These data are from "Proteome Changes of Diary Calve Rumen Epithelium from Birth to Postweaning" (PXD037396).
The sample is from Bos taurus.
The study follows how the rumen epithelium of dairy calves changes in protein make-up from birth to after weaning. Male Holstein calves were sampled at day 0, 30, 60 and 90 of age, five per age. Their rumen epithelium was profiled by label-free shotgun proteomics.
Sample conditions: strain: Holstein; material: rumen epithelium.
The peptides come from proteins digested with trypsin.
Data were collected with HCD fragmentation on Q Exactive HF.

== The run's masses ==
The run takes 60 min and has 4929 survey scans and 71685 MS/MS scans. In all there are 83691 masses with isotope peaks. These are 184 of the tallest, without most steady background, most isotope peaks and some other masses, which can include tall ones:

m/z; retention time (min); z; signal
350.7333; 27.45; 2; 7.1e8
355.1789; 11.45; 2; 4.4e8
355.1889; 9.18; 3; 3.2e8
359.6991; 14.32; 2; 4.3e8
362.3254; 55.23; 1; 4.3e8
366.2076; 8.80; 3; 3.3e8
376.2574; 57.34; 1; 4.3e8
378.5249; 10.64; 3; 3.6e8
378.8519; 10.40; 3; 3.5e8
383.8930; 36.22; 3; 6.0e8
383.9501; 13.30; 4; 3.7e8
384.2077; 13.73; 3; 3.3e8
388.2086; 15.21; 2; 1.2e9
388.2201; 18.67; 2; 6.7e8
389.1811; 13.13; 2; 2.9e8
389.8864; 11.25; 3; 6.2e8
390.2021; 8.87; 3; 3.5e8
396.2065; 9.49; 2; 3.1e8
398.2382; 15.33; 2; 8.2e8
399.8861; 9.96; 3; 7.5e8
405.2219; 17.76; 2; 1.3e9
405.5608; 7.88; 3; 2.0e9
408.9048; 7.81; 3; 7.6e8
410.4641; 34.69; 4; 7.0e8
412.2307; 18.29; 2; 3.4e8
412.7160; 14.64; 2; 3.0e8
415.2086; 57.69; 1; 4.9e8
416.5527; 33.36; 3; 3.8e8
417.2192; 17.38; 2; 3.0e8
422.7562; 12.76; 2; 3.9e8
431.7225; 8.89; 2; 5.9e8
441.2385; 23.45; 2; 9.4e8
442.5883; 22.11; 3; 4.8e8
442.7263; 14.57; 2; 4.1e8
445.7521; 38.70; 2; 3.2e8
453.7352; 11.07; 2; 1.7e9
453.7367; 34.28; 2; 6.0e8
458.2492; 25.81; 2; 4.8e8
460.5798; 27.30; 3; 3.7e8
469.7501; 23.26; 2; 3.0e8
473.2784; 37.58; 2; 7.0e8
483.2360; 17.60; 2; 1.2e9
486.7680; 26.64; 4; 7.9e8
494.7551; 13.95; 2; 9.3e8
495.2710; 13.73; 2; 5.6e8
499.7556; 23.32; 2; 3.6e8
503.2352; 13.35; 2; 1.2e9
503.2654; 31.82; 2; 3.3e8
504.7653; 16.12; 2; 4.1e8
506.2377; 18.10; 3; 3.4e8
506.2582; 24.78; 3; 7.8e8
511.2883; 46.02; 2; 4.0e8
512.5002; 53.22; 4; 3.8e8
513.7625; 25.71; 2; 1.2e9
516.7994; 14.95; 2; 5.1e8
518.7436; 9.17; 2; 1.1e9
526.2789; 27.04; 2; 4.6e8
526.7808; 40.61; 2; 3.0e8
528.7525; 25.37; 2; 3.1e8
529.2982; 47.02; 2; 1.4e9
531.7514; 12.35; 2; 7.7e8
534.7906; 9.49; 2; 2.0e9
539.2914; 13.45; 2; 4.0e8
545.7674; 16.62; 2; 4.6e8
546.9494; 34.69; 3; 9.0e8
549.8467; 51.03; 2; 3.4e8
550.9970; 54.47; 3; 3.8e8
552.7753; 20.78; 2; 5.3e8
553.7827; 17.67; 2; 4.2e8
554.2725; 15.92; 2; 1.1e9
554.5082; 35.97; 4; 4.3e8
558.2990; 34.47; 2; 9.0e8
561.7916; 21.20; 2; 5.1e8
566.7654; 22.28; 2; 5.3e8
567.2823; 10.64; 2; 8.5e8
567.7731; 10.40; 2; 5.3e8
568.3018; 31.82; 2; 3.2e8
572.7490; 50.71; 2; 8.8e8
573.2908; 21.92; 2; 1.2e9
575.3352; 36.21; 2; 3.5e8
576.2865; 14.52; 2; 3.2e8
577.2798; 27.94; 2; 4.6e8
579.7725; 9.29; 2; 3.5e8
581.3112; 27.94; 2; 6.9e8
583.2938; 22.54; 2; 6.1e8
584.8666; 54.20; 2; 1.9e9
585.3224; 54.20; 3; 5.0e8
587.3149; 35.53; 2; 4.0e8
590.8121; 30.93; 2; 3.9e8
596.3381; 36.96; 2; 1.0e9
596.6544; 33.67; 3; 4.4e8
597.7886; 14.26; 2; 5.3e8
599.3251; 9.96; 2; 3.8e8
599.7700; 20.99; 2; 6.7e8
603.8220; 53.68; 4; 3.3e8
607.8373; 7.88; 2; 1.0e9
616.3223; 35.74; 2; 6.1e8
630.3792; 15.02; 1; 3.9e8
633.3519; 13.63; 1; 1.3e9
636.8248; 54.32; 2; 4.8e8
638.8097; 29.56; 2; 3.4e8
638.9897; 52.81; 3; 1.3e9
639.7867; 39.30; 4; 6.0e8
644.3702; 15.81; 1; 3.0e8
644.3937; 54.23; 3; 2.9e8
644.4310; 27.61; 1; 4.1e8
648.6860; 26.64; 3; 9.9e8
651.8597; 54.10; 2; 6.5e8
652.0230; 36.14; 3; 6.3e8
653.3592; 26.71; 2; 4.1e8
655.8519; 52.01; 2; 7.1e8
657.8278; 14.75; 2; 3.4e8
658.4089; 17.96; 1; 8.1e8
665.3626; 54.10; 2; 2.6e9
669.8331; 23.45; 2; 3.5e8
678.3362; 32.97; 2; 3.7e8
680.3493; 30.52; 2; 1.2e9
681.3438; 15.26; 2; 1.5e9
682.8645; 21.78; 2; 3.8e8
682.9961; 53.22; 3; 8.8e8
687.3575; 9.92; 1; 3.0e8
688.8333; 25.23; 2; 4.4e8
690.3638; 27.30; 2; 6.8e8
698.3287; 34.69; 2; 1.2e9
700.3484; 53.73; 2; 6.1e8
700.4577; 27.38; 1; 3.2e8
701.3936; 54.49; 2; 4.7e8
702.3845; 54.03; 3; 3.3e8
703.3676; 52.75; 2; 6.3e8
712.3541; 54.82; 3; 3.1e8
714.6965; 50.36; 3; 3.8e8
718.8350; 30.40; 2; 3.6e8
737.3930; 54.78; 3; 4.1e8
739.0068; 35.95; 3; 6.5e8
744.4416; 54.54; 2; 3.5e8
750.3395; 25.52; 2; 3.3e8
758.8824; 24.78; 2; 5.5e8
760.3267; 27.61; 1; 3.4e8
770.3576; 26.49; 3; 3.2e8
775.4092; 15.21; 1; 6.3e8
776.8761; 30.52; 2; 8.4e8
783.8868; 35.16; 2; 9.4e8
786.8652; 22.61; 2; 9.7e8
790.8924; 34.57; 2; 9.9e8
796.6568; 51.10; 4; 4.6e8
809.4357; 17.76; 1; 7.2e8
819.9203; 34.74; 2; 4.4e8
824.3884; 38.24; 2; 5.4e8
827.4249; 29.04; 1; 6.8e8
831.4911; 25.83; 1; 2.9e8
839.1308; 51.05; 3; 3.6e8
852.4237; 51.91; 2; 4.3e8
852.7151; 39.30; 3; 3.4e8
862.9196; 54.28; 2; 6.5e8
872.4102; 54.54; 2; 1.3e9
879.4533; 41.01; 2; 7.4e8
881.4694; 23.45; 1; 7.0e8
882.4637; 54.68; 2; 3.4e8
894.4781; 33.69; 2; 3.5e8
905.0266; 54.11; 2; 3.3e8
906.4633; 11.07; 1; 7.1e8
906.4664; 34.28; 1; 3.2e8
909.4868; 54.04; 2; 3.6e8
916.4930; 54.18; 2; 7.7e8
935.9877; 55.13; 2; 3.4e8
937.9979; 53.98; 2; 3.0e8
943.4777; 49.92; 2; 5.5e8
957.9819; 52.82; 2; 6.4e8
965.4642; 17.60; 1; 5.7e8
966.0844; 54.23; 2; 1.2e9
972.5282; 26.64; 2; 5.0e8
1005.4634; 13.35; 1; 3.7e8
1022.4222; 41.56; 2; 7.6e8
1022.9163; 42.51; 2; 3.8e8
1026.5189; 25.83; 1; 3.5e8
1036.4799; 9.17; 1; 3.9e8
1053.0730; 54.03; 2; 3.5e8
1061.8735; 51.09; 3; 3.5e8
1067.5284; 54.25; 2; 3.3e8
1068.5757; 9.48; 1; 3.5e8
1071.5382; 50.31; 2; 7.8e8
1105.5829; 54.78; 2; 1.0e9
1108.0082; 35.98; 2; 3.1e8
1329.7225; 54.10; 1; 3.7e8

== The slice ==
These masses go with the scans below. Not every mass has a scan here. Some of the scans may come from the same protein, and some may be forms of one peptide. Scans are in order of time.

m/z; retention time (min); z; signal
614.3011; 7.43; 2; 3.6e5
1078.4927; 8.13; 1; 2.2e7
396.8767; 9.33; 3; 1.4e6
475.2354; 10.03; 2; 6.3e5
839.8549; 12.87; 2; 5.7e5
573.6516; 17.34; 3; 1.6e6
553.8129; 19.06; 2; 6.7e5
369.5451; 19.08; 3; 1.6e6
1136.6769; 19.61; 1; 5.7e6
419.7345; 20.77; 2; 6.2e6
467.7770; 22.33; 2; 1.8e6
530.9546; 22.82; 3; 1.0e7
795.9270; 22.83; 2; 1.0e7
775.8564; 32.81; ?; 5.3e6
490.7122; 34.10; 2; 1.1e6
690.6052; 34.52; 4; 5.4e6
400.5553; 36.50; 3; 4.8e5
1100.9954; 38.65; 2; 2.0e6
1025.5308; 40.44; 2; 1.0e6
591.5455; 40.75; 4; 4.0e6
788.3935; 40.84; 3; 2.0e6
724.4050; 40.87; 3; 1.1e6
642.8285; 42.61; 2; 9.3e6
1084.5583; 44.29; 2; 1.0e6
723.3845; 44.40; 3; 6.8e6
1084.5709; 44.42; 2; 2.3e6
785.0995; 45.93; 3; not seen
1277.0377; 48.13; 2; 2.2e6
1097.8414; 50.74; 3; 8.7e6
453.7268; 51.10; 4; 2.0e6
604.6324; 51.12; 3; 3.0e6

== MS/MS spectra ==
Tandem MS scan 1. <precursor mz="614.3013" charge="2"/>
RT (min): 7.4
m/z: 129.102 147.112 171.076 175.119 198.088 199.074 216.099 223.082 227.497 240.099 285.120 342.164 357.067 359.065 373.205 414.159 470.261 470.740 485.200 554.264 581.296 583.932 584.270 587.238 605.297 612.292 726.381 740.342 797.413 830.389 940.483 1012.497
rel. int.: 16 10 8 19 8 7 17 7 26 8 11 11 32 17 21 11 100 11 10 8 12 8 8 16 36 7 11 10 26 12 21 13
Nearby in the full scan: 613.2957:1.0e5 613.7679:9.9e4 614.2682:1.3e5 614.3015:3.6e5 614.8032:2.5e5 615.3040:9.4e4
Peptide candidates:
1. QSSQAQQPPEK (secure, 99%)
From: POF1B actin binding protein (POF1B, A0A3Q1M9P6)
Fragment annotation: 470.261 y4, 605.297 precursor-H2O++, 797.413 y7, 373.205 y3, 216.099 b2, 129.102 y1-H2O, 1012.497 y9, 581.296 y5-NH3, 414.159 b4-NH3, 285.120 b3-H2O, 726.381 y6, 740.342 b7-H2O, 147.112 y1, 485.200 b5-NH3, 198.088 b2-H2O, 199.074 b2-NH3

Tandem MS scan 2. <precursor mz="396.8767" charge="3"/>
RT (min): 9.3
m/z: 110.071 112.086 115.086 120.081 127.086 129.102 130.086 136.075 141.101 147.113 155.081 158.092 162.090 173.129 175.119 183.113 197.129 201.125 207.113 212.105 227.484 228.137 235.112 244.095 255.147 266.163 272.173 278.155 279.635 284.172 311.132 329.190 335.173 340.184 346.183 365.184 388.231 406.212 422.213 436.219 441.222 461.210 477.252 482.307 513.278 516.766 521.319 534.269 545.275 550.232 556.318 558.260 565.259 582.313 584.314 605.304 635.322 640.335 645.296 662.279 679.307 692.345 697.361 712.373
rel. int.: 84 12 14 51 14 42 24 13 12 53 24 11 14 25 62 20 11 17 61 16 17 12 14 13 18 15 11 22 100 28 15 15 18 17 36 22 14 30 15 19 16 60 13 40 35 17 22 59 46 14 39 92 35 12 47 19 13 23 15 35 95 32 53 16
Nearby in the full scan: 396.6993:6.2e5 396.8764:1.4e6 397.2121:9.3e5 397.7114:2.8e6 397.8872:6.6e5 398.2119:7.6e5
Peptide candidates:
1. LRGEGAAGAAGMK (secure, 99%)
From: Kinesin light chain 3 (KLC3, Q2TBQ9)
Fragment annotation: 534.269 y6, 147.113 y1, 584.314 b6, 129.102 y1-H2O, 556.318 a6, 513.278 b5, 406.212 y4, 130.086 y1-NH3, 278.155 y2, 605.304 y7, 335.173 y3, 712.373 b8, 127.086 b2-NH3++, 477.252 y5, 112.086 R-NH3 immonium
Likely also present: FSPDGNR (2+), giving 175.119 y1, 346.183 y3, 461.210 y4, 558.260 y5, 645.296 y6

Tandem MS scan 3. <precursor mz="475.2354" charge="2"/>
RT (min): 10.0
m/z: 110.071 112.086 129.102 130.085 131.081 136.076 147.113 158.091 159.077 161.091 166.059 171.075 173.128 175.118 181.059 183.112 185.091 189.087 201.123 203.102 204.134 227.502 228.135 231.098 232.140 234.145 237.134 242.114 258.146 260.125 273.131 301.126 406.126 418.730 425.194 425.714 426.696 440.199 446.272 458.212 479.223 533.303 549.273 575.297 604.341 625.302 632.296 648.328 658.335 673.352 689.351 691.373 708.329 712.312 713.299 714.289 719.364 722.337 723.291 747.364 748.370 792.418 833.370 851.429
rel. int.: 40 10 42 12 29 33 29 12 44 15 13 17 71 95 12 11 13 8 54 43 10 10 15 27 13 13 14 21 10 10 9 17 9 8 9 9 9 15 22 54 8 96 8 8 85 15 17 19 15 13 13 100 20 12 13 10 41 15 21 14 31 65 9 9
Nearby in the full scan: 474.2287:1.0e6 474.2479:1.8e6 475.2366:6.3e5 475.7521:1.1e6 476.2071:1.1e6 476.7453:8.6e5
Peptide candidates:
1. TEADTISGR (secure, 99%)
From: Olfactomedin-like protein 3 (OLFML3, Q0VCP3)
Fragment annotation: 533.303 y5, 175.118 y1, 203.102 a2, 719.364 y7, 231.098 b2, 648.328 y6, 232.140 y2, 158.091 y1-NH3, 112.086 R-NH3 immonium, 258.146 y5-H2O++

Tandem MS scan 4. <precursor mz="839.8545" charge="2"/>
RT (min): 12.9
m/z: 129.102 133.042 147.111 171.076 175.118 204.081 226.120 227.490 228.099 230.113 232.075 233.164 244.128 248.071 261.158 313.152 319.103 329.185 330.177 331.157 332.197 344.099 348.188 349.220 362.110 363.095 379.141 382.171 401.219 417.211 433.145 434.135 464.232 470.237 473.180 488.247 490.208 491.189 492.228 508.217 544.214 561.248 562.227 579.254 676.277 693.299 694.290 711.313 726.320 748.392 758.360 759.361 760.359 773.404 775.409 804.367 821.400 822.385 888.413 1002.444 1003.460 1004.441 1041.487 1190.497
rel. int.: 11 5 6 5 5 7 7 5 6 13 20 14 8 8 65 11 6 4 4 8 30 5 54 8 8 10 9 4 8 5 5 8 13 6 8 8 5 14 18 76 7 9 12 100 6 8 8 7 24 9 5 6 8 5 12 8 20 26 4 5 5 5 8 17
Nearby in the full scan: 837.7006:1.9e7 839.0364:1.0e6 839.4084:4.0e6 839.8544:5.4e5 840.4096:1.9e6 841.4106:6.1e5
Peptide candidates:
1. TQVC(cam)PESSC(cam)PEAGEK (probable, 90%)
From: Protein HEXIM1 (HEXIM1, Q0X0C4)
Fragment annotation: 1190.497 y11, 230.113 b2, 129.102 y1-H2O, 147.111 y1, 133.042 C(cam) immonium, 329.185 b3

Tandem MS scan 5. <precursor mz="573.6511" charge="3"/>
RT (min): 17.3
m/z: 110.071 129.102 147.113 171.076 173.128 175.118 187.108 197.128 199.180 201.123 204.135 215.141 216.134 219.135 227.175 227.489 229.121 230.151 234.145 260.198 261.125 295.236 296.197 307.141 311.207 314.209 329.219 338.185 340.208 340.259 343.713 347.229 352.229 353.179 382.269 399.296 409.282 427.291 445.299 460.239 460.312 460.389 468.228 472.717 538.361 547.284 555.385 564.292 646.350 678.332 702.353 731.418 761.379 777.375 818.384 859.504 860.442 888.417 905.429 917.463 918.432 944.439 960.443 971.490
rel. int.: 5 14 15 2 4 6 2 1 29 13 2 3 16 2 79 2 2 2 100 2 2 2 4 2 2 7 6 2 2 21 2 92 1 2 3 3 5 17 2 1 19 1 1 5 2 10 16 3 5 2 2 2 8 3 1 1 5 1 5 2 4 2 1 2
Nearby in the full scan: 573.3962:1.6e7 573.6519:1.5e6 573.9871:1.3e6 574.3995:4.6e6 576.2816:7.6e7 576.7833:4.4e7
Peptide candidates:
1. KTKPYIQVDVGGGQTK (probable, 90%)
From: Endoplasmic reticulum chaperone BiP (HSPA5, Q0VCX2)
Fragment annotation: 147.113 y1, 129.102 y1-H2O, 547.284 y6, 761.379 y8, 860.442 y9, 646.350 y7, 971.490 y10-NH3, 230.151 b2, 859.504 b7

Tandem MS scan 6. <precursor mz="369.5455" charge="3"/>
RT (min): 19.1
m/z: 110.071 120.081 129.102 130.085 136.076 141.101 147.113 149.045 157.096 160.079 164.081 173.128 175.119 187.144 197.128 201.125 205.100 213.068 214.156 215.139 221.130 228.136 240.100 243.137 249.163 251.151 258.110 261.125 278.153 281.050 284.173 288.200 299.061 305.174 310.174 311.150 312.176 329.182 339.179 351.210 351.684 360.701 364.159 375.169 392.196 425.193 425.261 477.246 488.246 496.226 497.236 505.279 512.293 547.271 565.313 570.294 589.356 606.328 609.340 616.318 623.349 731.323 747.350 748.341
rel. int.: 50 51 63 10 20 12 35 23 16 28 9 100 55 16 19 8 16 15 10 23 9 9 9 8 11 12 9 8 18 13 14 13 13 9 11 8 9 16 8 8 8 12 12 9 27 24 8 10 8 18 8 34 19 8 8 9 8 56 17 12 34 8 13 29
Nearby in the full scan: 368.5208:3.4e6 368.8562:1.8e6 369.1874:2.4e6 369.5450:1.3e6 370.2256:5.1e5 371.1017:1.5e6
Peptide candidates:
1. LEQLPEHIK (probable, 90%)
From: Small ribosomal subunit protein uS10m (MRPS10, P82670)
Fragment annotation: 129.102 y1-H2O, 606.328 y5-NH3, 110.071 H immonium, 147.113 y1, 623.349 y5, 215.139 a2, 130.085 y1-NH3, 312.176 y5++, 243.137 b2

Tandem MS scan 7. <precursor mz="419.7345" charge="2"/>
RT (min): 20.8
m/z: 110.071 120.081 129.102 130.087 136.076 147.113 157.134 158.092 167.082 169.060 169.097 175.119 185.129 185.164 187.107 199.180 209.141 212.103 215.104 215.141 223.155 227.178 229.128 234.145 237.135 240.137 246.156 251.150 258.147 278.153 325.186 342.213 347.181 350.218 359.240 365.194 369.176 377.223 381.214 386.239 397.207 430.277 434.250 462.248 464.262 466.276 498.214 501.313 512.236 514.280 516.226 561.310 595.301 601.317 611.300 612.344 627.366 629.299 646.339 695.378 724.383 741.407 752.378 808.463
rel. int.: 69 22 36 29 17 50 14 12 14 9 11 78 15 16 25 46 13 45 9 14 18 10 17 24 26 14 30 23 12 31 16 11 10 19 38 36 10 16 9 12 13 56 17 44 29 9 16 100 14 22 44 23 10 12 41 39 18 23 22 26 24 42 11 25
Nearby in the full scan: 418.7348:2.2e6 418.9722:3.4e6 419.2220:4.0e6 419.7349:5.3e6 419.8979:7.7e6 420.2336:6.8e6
Peptide candidates:
1. PNLHVMK (secure, 99%)
From: Small ribosomal subunit protein eS10 (RPS10, Q3T0F4)
Fragment annotation: 110.071 H immonium, 147.113 y1, 212.103 b2, 462.248 b4, 741.407 y6, 129.102 y1-H2O, 365.194 internal NLH, 278.153 y2, 130.087 y1-NH3, 464.262 internal NLHV, 724.383 y6-NH3, 561.310 b5, 514.280 y4, 350.218 internal LHV, 627.366 y5, 434.250 a4, 377.223 y3, 325.186 b3

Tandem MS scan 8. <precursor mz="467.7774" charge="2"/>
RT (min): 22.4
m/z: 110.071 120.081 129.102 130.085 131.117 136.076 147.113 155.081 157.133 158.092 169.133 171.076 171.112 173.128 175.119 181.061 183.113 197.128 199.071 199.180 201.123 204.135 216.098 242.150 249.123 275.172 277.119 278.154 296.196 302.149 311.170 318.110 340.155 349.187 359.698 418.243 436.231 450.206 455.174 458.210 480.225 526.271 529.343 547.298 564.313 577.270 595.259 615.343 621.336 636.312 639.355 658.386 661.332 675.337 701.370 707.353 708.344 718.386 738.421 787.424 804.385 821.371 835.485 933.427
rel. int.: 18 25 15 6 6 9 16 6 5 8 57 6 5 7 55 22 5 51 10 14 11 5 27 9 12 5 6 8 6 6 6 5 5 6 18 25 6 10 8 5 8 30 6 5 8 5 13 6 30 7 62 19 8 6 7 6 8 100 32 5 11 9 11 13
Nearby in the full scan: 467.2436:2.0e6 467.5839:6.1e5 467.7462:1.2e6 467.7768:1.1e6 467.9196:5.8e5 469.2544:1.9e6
Peptide candidates:
1. VPVIGGHAGK (secure, 99%)
From: Malate dehydrogenase, mitochondrial (MDH2, Q32LG3)
Fragment annotation: 639.355 y7, 169.133 a2, 197.128 b2, 738.421 y8, 526.271 y6, 418.243 y9++, 110.071 H immonium, 147.113 y1, 129.102 y1-H2O, 835.485 y9, 130.085 y1-NH3, 296.196 b3, 204.135 y2, 275.172 y3

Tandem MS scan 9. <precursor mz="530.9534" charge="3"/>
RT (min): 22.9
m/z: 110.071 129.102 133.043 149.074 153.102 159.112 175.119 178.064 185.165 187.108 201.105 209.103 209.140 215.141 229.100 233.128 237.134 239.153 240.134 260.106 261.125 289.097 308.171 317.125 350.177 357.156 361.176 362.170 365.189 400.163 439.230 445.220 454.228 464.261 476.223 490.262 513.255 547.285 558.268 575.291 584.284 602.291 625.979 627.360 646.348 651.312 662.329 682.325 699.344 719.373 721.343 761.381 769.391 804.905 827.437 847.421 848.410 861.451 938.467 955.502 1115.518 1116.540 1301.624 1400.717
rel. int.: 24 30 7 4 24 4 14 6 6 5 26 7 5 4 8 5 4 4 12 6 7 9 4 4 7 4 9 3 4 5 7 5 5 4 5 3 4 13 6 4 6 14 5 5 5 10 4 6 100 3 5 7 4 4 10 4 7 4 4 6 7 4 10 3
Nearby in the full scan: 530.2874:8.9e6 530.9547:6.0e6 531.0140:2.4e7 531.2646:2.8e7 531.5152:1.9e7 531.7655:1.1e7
Compared with scan 5, the neutral mass is about 128.09 Da lighter. Shared peaks include that scan's y6, y7 and y8.
Peptide candidates:
1. TKPYIQVDVGGGQTK (probable, 90%)
From: Endoplasmic reticulum chaperone BiP (HSPA5, Q0VCX2)
Fragment annotation: 129.102 y1-H2O, 547.285 y6, 761.381 y8, 646.348 y7, 490.262 b4

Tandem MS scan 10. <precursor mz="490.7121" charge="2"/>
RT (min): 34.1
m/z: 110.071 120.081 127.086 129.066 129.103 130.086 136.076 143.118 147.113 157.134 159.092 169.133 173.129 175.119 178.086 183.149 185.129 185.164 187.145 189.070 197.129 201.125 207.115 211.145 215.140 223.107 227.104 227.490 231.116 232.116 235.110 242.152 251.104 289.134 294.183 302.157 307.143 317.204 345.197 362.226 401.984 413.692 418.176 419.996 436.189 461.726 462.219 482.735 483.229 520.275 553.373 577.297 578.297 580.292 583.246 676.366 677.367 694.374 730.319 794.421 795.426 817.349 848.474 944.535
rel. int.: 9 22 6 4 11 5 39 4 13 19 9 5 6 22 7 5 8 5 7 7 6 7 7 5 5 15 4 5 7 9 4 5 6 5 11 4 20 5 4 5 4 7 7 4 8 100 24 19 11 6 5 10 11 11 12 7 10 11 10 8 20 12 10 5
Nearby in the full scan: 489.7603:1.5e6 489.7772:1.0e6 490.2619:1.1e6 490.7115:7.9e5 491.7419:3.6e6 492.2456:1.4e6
Peptide candidates:
1. YSFFEC(cam)K (secure, 99%)
From: Cytochrome c oxidase assembly factor 5 (COA5, Q3ZCK8)
Fragment annotation: 136.076 Y immonium, 120.081 F immonium, 307.143 y2, 223.107 a2, 147.113 y1, 583.246 y4, 817.349 y6, 129.103 y1-H2O, 730.319 y5, 436.189 y3, 418.176 y3-H2O, 251.104 b2, 130.086 y1-NH3, 289.134 y2-H2O

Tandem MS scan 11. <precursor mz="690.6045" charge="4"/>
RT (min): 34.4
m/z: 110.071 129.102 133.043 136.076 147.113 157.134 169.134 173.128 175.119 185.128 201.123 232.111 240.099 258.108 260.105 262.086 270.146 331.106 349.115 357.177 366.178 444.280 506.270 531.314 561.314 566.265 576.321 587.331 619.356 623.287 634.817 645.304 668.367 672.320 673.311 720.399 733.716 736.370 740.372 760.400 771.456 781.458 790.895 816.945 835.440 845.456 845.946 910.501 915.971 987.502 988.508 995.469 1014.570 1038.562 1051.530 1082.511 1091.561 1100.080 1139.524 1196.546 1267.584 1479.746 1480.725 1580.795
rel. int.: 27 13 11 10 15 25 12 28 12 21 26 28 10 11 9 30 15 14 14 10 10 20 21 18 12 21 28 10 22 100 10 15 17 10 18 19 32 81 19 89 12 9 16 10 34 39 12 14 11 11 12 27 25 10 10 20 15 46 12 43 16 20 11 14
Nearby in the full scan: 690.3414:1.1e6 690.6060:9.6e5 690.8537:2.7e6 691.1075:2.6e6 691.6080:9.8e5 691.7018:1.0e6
Peptide candidates:
1. ISTC(cam)VPGTLHITPNTEQELHSPTVK (secure, 99%)
From: a variant or close relative of POF1B actin binding protein (POF1B, A0A3Q1M9P6)
Fragment annotation: 1100.080 y20++, 733.716 y20+++, 173.128 a2, 110.071 H immonium, 201.123 b2, 619.356 internal PGTLHI, 506.270 internal PGTLH, 444.280 y4, 1479.746 y13, 740.372 y13++, 531.314 y5, 668.367 y6, 790.895 y14++, 147.113 y1, 1091.561 y20-NH3++, 331.106 internal STC(cam)-H2O, 1580.795 y14, 349.115 internal STC(cam), 910.501 y8, 129.102 y1-H2O, 133.043 C(cam) immonium, 915.971 y16++, 1038.562 y9, 634.817 y11++, 1051.530 y19++, 781.458 y7

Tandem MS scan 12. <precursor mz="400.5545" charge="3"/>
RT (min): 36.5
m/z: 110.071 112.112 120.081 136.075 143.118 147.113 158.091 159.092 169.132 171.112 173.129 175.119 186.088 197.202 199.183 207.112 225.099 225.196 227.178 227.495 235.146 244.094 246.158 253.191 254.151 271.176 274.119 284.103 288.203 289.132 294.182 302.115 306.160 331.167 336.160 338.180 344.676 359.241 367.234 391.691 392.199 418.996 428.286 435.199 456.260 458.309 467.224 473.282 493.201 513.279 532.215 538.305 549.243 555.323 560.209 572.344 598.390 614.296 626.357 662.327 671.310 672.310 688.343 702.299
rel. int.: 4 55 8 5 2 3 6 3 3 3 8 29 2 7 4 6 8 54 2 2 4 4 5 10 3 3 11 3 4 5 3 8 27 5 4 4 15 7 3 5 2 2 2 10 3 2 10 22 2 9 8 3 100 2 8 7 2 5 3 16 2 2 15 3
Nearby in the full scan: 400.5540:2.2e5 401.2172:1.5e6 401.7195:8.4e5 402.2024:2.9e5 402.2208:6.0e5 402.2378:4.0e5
Peptide candidates:
1. SHLEFLGQLR (secure, 99%)
From: Kinesin light chain 3 (KLC3, Q2TBQ9)
Fragment annotation: 175.119 y1, 473.282 y4, 467.224 b4, 513.279 b9++, 120.081 F immonium, 225.099 b2, 158.091 y1-NH3, 614.296 b5, 288.203 y2, 338.180 b3, 110.071 H immonium, 456.260 y4-NH3, 271.176 y2-NH3

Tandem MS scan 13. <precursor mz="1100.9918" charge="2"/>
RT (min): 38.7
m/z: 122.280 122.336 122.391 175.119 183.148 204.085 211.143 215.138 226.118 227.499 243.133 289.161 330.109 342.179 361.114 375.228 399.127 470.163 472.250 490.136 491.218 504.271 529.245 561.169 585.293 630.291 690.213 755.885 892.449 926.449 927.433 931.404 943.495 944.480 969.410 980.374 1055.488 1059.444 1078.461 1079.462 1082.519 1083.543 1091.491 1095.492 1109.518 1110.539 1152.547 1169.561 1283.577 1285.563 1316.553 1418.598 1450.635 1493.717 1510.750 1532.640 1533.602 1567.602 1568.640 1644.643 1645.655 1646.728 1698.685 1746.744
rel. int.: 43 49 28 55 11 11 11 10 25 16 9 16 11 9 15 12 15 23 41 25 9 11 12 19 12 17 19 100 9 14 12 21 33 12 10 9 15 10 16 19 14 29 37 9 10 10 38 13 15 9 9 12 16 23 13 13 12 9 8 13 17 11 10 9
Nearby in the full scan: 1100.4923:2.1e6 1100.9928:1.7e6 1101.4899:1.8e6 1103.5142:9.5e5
Peptide candidates:
1. LDPQ(deam)TLDTEQQWDTPC(cam)PR (uncertain, 50%)
2. LDPQTLDTEQ(deam)QWDTPC(cam)PR (outside chance, 10%)
3. LDPQTLDTEQQWDTPC(cam)PR picked at isotope +1 (outside chance, 10%)
4. something else (outside chance, 30%)
From: Olfactomedin-like protein 3 (OLFML3, Q0VCP3), if the peptide is right
Fragment annotation (top candidate): 175.119 y1, 931.404 y7, 630.291 y5, 1532.640 y12, 529.245 y4, 1059.444 y8, 1746.744 y14, 1316.553 y10

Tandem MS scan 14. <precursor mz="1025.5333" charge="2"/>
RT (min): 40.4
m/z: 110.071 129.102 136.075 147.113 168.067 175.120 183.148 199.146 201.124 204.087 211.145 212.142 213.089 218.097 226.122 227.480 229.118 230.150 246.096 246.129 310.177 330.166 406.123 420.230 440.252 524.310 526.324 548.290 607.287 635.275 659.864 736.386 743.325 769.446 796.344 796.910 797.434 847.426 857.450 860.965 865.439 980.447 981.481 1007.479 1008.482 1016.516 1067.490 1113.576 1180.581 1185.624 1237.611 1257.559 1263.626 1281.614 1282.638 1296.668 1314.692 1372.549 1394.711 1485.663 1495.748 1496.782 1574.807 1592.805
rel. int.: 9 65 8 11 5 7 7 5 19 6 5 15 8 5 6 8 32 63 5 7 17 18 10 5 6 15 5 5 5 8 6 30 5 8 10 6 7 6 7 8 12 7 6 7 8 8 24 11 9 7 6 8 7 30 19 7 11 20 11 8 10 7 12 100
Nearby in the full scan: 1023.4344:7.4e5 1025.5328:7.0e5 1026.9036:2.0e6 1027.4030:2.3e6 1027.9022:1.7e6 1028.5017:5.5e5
Peptide candidates:
1. DLTKPTITISDEPDTLYK (secure, 99%)
From: Small ribosomal subunit protein uS10m (MRPS10, P82670)
Fragment annotation: 1592.805 y14, 129.102 y1-H2O, 230.150 internal TK, 229.118 b2, 736.386 y6, 1281.614 y11, 1067.490 y9, 201.124 a2, 330.166 b3, 310.177 y2, 524.310 y4, 865.439 y7, 1574.807 y14-H2O, 1314.692 b12, 147.113 y1, 1394.711 y12, 1495.748 y13, 1180.581 y10, 136.075 Y immonium, 769.446 b7, 860.965 y15++, 1016.516 precursor-H2O++, 213.089 internal PD, 1263.626 y11-H2O, 1296.668 b12-H2O, 1185.624 b11, 980.447 y8, 440.252 b4-H2O, 847.426 y7-H2O, 796.910 y14++, 526.324 internal PTITI

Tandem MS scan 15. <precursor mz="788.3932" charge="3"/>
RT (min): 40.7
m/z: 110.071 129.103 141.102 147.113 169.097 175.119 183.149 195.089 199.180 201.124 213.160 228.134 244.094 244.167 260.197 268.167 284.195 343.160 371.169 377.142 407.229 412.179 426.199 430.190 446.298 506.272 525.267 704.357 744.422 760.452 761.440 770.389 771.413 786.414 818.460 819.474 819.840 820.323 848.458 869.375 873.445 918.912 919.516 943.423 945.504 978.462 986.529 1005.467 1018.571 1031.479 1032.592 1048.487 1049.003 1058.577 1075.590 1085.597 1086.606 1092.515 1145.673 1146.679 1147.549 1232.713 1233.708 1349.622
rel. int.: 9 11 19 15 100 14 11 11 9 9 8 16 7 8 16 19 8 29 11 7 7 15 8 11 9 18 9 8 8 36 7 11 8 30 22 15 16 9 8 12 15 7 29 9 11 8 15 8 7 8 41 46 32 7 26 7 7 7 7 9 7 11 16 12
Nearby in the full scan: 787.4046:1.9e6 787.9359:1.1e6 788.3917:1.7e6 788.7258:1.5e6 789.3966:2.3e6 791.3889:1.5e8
Peptide candidates:
1. PAVPLC(cam)WSEGHFTHGNDVVLK (probable, 85%)
2. something else (outside chance, 15%)
From: V-set and immunoglobulin domain containing 8 (VSIG8, A0AAA9T246)
Fragment annotation: 169.097 b2, 1048.487 y18++, 268.167 b3, 141.102 a2, 260.197 y2, 147.113 y1, 129.103 y1-H2O, 770.389 y14++, 943.423 y16++, 110.071 H immonium, 744.422 y7

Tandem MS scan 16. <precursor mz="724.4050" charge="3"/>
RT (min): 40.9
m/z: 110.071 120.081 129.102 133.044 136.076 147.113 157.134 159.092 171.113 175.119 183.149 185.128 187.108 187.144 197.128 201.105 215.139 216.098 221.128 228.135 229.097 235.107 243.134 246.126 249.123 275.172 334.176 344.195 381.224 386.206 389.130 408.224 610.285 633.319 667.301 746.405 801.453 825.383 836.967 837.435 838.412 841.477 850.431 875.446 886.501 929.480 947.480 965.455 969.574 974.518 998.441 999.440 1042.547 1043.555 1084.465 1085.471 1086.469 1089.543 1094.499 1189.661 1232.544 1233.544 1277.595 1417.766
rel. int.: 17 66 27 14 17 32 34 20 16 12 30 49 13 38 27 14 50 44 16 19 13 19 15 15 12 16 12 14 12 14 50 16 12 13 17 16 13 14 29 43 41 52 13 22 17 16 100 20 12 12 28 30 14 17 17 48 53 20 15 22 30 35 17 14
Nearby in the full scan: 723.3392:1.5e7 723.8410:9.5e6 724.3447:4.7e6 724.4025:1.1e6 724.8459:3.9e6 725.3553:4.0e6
Peptide candidates:
1. IASQVAALDLGYKPGVEAIQK (secure, 99%)
From: NADH-ubiquinone oxidoreductase 75 kDa subunit, mitochondrial (NDUFS1, P15690)
Fragment annotation: 841.477 y8, 185.128 b2, 157.134 a2, 147.113 y1, 836.967 y16++, 129.102 y1-H2O, 1189.661 y11, 886.501 y17++, 136.076 Y immonium, 275.172 y2, 1417.766 y13, 801.453 y15++, 969.574 y9

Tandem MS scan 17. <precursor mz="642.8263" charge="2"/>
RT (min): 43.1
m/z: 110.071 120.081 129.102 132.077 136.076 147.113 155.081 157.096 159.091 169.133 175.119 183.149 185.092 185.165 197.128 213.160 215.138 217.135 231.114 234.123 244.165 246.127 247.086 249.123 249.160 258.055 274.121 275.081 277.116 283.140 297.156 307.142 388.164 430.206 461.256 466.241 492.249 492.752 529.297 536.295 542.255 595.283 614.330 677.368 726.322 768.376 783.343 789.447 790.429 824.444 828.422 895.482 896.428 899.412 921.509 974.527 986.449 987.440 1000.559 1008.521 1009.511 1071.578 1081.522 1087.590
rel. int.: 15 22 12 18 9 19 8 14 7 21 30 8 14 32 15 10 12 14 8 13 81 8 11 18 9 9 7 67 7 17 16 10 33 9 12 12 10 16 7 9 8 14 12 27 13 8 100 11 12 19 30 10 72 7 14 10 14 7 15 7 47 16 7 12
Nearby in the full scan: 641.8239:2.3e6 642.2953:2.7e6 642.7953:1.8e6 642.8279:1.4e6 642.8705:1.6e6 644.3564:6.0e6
Peptide candidates:
1. NFQAFGQLTMK (favoured, 80%)
2. something else (outside chance, 20%)
From: Diphosphomevalonate decarboxylase (MVD, Q0P570), if the peptide is right
Fragment annotation: 677.368 y6, 120.081 F immonium, 147.113 y1, 824.444 y7, 234.123 a2, 129.102 y1-H2O, 895.482 y8
Likely also present: NC(cam)LLGMEFSGR (2+), giving 175.119 y1, 275.081 b2, 388.164 b3, 466.241 y4, 595.283 y5, 726.322 y6, 783.343 y7, 896.428 y8, 1009.511 y9

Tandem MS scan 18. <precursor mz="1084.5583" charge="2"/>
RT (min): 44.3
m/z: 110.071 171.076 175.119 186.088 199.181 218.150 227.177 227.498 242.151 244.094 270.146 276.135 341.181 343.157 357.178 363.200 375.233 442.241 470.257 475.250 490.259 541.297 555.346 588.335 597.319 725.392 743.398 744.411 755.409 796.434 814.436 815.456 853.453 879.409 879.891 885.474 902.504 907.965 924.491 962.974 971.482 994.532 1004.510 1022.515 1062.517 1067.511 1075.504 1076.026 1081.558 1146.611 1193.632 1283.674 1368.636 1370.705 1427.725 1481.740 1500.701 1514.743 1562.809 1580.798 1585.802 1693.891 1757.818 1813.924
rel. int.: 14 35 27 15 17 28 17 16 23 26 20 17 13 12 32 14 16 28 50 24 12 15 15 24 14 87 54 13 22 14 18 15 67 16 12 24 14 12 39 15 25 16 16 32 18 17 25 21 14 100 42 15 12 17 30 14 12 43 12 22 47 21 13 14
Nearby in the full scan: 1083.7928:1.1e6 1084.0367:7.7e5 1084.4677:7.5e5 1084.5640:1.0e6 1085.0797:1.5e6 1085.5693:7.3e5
Peptide candidates:
1. ILQDIASGSHPFSQVLQEAK (probable, 90%)
From: NADH-ubiquinone oxidoreductase 75 kDa subunit, mitochondrial (NDUFS1, P15690)
Fragment annotation: 1146.611 y10, 470.257 b4, 1585.802 y15, 1514.743 y14, 357.178 internal LQD, 1022.515 b10, 1427.725 y13, 218.150 y2, 244.094 internal QD, 971.482 y18++, 475.250 y4, 885.474 b9, 588.335 y5, 242.151 internal LQ, 1580.798 b15, 1693.891 b16, 227.177 b2, 199.181 a2, 1370.705 y12, 1004.510 b10-H2O, 994.532 a10, 962.974 y18-NH3++, 1283.674 y11, 815.456 y7, 902.504 y8, 110.071 H immonium, 1481.740 b14, 1813.924 y17, 1562.809 b15-H2O

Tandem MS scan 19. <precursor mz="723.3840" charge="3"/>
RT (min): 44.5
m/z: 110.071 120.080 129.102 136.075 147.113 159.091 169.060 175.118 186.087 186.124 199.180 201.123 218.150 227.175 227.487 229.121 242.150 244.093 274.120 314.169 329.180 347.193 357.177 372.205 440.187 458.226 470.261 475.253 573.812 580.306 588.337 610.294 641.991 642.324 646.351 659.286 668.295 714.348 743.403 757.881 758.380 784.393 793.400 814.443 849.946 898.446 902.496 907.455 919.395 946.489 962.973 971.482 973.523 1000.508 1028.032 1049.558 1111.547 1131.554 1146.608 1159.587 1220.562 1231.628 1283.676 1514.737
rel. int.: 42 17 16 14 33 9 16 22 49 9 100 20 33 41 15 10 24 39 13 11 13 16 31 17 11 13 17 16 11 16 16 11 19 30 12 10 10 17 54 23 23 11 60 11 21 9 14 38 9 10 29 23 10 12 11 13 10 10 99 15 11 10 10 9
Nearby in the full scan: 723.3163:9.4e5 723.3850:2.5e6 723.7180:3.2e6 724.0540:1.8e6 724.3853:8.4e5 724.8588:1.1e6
Same neutral mass as scan 18, at another charge and at about the same time. The peaks in common include that scan's y2, y4, y5, y8, y10, y11, y14 and y18++.
Peptide candidates:
1. ILQDIASGSHPFSQVLQEAK (secure, 99%)
From: NADH-ubiquinone oxidoreductase 75 kDa subunit, mitochondrial (NDUFS1, P15690)
Fragment annotation: 199.180 a2, 1146.608 y10, 793.400 y15++, 110.071 H immonium, 227.175 b2, 244.093 internal QD, 907.455 y17++, 218.150 y2, 147.113 y1, 357.177 internal LQD, 962.973 y18-NH3++, 242.150 internal LQ, 758.380 y14++ iso1, 971.482 y18++, 757.881 y14++, 849.946 y16++, 201.123 y2-NH3, 470.261 b4, 120.080 F immonium, 475.253 y4, 129.102 y1-H2O, 588.337 y5, 347.193 y3, 902.496 y8, 329.180 y3-H2O, 458.226 y4-NH3, 1049.558 y9, 1028.032 y19++, 573.812 y10++, 784.393 y15-H2O++, 229.121 y4-H2O++, 1283.676 y11, 898.446 y17-H2O++, 1514.737 y14

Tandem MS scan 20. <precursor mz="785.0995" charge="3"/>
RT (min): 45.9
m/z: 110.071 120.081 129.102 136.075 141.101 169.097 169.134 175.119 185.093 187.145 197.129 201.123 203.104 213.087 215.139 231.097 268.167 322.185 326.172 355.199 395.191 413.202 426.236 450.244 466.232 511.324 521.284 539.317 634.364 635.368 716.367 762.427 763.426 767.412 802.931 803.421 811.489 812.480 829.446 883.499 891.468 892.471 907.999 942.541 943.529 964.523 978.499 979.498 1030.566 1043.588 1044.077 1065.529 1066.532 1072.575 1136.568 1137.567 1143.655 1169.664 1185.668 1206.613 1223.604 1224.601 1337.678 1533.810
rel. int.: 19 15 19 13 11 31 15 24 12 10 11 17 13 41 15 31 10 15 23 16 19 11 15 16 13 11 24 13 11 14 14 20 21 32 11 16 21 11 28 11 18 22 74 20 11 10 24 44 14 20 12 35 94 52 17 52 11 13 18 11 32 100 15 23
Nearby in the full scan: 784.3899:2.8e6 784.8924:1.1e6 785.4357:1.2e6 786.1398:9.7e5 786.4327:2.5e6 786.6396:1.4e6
Peptide candidates:
1. APVSALPLAPNHLGGGAVVLGAESR (probable, 90%)
From: Syntaxin-5 (STX5, Q08DB5)
Fragment annotation: 907.999 y19++, 1072.575 y12, 767.412 y16++, 169.097 b2, 175.119 y1, 1533.810 y16, 762.427 b17++, 1043.588 y22++, 110.071 H immonium, 1185.668 y13, 355.199 b4, 426.236 b5, 539.317 b6, 802.931 y17++, 511.324 a6, 141.101 a2, 883.499 y9-H2O, 268.167 b3
Likely also present: ETISASSEQLAQFR (2+), giving 231.097 b2, 322.185 y2, 450.244 y3, 521.284 y4, 634.364 y5, 891.468 y7, 978.499 y8, 1065.529 y9, 1136.568 y10, 1223.604 y11

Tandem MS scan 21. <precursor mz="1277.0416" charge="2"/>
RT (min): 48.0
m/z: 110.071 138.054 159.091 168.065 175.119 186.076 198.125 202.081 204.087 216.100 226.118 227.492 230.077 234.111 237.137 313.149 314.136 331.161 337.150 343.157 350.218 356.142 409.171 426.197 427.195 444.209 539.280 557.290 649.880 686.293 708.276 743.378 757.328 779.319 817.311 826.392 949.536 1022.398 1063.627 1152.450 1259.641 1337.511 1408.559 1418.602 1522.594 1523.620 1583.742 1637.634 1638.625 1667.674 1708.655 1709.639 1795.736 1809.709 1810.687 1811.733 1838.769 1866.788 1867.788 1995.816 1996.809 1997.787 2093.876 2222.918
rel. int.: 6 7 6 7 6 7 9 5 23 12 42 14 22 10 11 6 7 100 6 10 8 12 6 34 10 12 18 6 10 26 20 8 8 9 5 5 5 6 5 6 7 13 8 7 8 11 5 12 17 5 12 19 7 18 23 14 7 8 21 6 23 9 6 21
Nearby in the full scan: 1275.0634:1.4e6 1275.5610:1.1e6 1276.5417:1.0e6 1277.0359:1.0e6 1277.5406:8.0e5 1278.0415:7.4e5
Peptide candidates:
1. DNLTLWTADHAGEEGGEAPEEPQS (favoured, 75%)
2. something else (outside chance, 25%)
Fragment annotation: 331.161 y3, 226.118 internal PQ, 426.197 b4-H2O, 686.293 y6, 1996.809 y19, 230.077 b2, 2222.918 b21, 1867.788 b18, 539.280 b5-H2O, 1638.625 y16, 444.209 b4, 216.100 y2-H2O, 356.142 internal PEE, 1523.620 y15, 343.157 b3, 234.111 y2, 743.378 b6, 757.328 y7, 314.136 y3-NH3, 313.149 y3-H2O, 159.091 W immonium, 110.071 H immonium, 2093.876 b20, 557.290 b5, 826.392 b7-H2O, 202.081 a2

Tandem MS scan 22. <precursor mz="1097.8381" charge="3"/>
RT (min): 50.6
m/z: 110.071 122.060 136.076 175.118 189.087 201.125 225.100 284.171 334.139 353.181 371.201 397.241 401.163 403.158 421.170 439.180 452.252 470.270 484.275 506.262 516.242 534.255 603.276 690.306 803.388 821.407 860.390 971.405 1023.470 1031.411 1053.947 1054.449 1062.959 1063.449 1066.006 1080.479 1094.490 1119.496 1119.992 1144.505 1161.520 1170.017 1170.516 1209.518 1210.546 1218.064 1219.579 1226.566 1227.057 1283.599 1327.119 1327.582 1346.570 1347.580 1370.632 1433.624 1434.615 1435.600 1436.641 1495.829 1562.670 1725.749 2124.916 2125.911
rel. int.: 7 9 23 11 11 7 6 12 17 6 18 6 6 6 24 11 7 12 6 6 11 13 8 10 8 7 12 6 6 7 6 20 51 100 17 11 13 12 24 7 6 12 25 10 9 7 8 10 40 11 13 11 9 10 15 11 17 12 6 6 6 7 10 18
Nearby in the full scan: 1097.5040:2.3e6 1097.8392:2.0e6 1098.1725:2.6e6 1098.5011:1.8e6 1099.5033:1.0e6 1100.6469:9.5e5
Peptide candidates:
1. STYSLSSILTLPSSEYQ(deam)SHDAYTC(cam)EVSHK (probable, 95%)
From: IGK protein (IGK, Q05B55)
Fragment annotation: 1063.449 y18++, 1227.057 y21++, 1170.516 y20++, 421.170 b4-H2O, 1119.992 y19++, 136.076 Y immonium, 1054.449 y18-H2O++, 2125.911 y18, 371.201 y3, 1434.615 y12 iso1, 334.139 b3-H2O, 1370.632 y24++, 1327.119 y23++, 534.255 b5-H2O, 1094.490 y9, 860.390 y7, 284.171 y2, 470.270 y4, 439.180 b4, 189.087 b2, 1433.624 y12, 1283.599 y22++, 1209.518 y10, 1347.580 y11 iso1, 1346.570 y11, 821.407 b8-H2O, 1218.064 y21-H2O++, 1725.749 y14, 201.125 internal SL, 110.071 H immonium, 1023.470 y8, 1562.670 y13, 225.100 internal SH, 1161.520 y20-H2O++, 971.405 y16++

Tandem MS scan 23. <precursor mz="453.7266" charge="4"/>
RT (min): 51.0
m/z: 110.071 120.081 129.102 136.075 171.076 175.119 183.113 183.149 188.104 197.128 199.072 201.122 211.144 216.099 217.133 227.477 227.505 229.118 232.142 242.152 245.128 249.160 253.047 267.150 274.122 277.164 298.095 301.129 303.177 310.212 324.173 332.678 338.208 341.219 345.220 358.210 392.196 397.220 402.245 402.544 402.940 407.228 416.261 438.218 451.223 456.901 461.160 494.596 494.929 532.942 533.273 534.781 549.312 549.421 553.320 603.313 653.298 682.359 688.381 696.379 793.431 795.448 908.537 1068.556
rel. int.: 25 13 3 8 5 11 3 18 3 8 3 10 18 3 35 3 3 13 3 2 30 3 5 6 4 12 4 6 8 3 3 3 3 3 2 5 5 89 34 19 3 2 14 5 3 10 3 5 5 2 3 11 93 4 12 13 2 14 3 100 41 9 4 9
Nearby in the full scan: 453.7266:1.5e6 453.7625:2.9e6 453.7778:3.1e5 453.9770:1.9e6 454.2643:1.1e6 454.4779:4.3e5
Peptide candidates:
1. NTDLYHC(cam)LLEHLQR (secure, 99%)
From: POF1B actin binding protein (POF1B, A0A3Q1M9P6)
Fragment annotation: 110.071 H immonium, 402.544 y9+++, 416.261 y3, 682.359 y5, 603.313 y9++, 553.320 y4, 277.164 y4++, 534.781 y8++, 175.119 y1, 456.901 y10+++, 1068.556 y8, 795.448 y6, 136.075 Y immonium, 303.177 y2, 494.929 y11+++ iso1, 494.596 y11+++, 908.537 y7, 332.678 y5-H2O++, 533.273 y12+++ iso1, 461.160 internal YHC(cam), 188.104 a2, 199.072 b2-NH3, 216.099 b2, 532.942 y12+++

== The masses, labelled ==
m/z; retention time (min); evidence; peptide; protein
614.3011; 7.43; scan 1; QSSQAQQPPEK; POF1B
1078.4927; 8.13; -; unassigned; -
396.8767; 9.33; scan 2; LRGEGAAGAAGMK; KLC3
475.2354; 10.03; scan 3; TEADTISGR; OLFML3
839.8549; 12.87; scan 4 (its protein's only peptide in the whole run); TQVC(cam)PESSC(cam)PEAGEK; HEXIM1 (rests on one peptide)
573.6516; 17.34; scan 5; KTKPYIQVDVGGGQTK; HSPA5
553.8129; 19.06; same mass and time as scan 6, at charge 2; LEQLPEHIK; MRPS10
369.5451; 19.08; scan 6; LEQLPEHIK; MRPS10
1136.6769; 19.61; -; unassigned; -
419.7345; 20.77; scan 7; PNLHVMK; RPS10
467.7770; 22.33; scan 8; VPVIGGHAGK; MDH2
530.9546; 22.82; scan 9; TKPYIQVDVGGGQTK; HSPA5
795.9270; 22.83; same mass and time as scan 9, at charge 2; TKPYIQVDVGGGQTK; HSPA5
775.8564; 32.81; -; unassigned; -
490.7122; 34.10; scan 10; YSFFEC(cam)K; COA5
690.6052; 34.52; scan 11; ISTC(cam)VPGTLHITPNTEQELHSPTVK; a variant or close relative of POF1B
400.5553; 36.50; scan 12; SHLEFLGQLR; KLC3
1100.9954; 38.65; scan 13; LDPQ(deam)TLDTEQQWDTPC(cam)PR (only a guess); OLFML3, if the peptide is right
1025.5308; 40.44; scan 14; DLTKPTITISDEPDTLYK; MRPS10
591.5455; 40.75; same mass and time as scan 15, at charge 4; PAVPLC(cam)WSEGHFTHGNDVVLK; VSIG8
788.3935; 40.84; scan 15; PAVPLC(cam)WSEGHFTHGNDVVLK; VSIG8
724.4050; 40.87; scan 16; IASQVAALDLGYKPGVEAIQK; NDUFS1
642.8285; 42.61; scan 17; NFQAFGQLTMK (uncertain); MVD, if the peptide is right
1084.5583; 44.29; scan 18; ILQDIASGSHPFSQVLQEAK; NDUFS1
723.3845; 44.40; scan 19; ILQDIASGSHPFSQVLQEAK; NDUFS1
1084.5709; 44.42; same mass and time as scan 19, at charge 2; ILQDIASGSHPFSQVLQEAK; NDUFS1
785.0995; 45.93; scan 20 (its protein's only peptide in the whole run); APVSALPLAPNHLGGGAVVLGAESR; STX5 (rests on one peptide)
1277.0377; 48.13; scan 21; DNLTLWTADHAGEEGGEAPEEPQS (uncertain); -
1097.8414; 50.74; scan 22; STYSLSSILTLPSSEYQ(deam)SHDAYTC(cam)EVSHK; IGK
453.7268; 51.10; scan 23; NTDLYHC(cam)LLEHLQR; POF1B
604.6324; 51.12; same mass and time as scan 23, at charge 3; NTDLYHC(cam)LLEHLQR; POF1B

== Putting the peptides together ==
- Scans 1, 11 and 23: 3 peptides of POF1B actin binding protein (POF1B, A0A3Q1M9P6) or of its close relatives.
- Scans 2 and 12: 2 peptides of Kinesin light chain 3 (KLC3, Q2TBQ9). These scans cover residues 145-154 and 451-463 of its 505 residues.
- Scans 5 and 9: 2 peptides of Endoplasmic reticulum chaperone BiP (HSPA5, Q0VCX2). These scans cover residues 124-139 of its 655 residues.
- Scans 6 and 14: 2 peptides of Small ribosomal subunit protein uS10m (MRPS10, P82670). These scans cover residues 57-74 and 177-185 of its 201 residues.
- Scans 16, 18 and 19: 2 peptides of NADH-ubiquinone oxidoreductase 75 kDa subunit, mitochondrial (NDUFS1, P15690). These scans cover residues 451-470 and 519-539 of its 727 residues.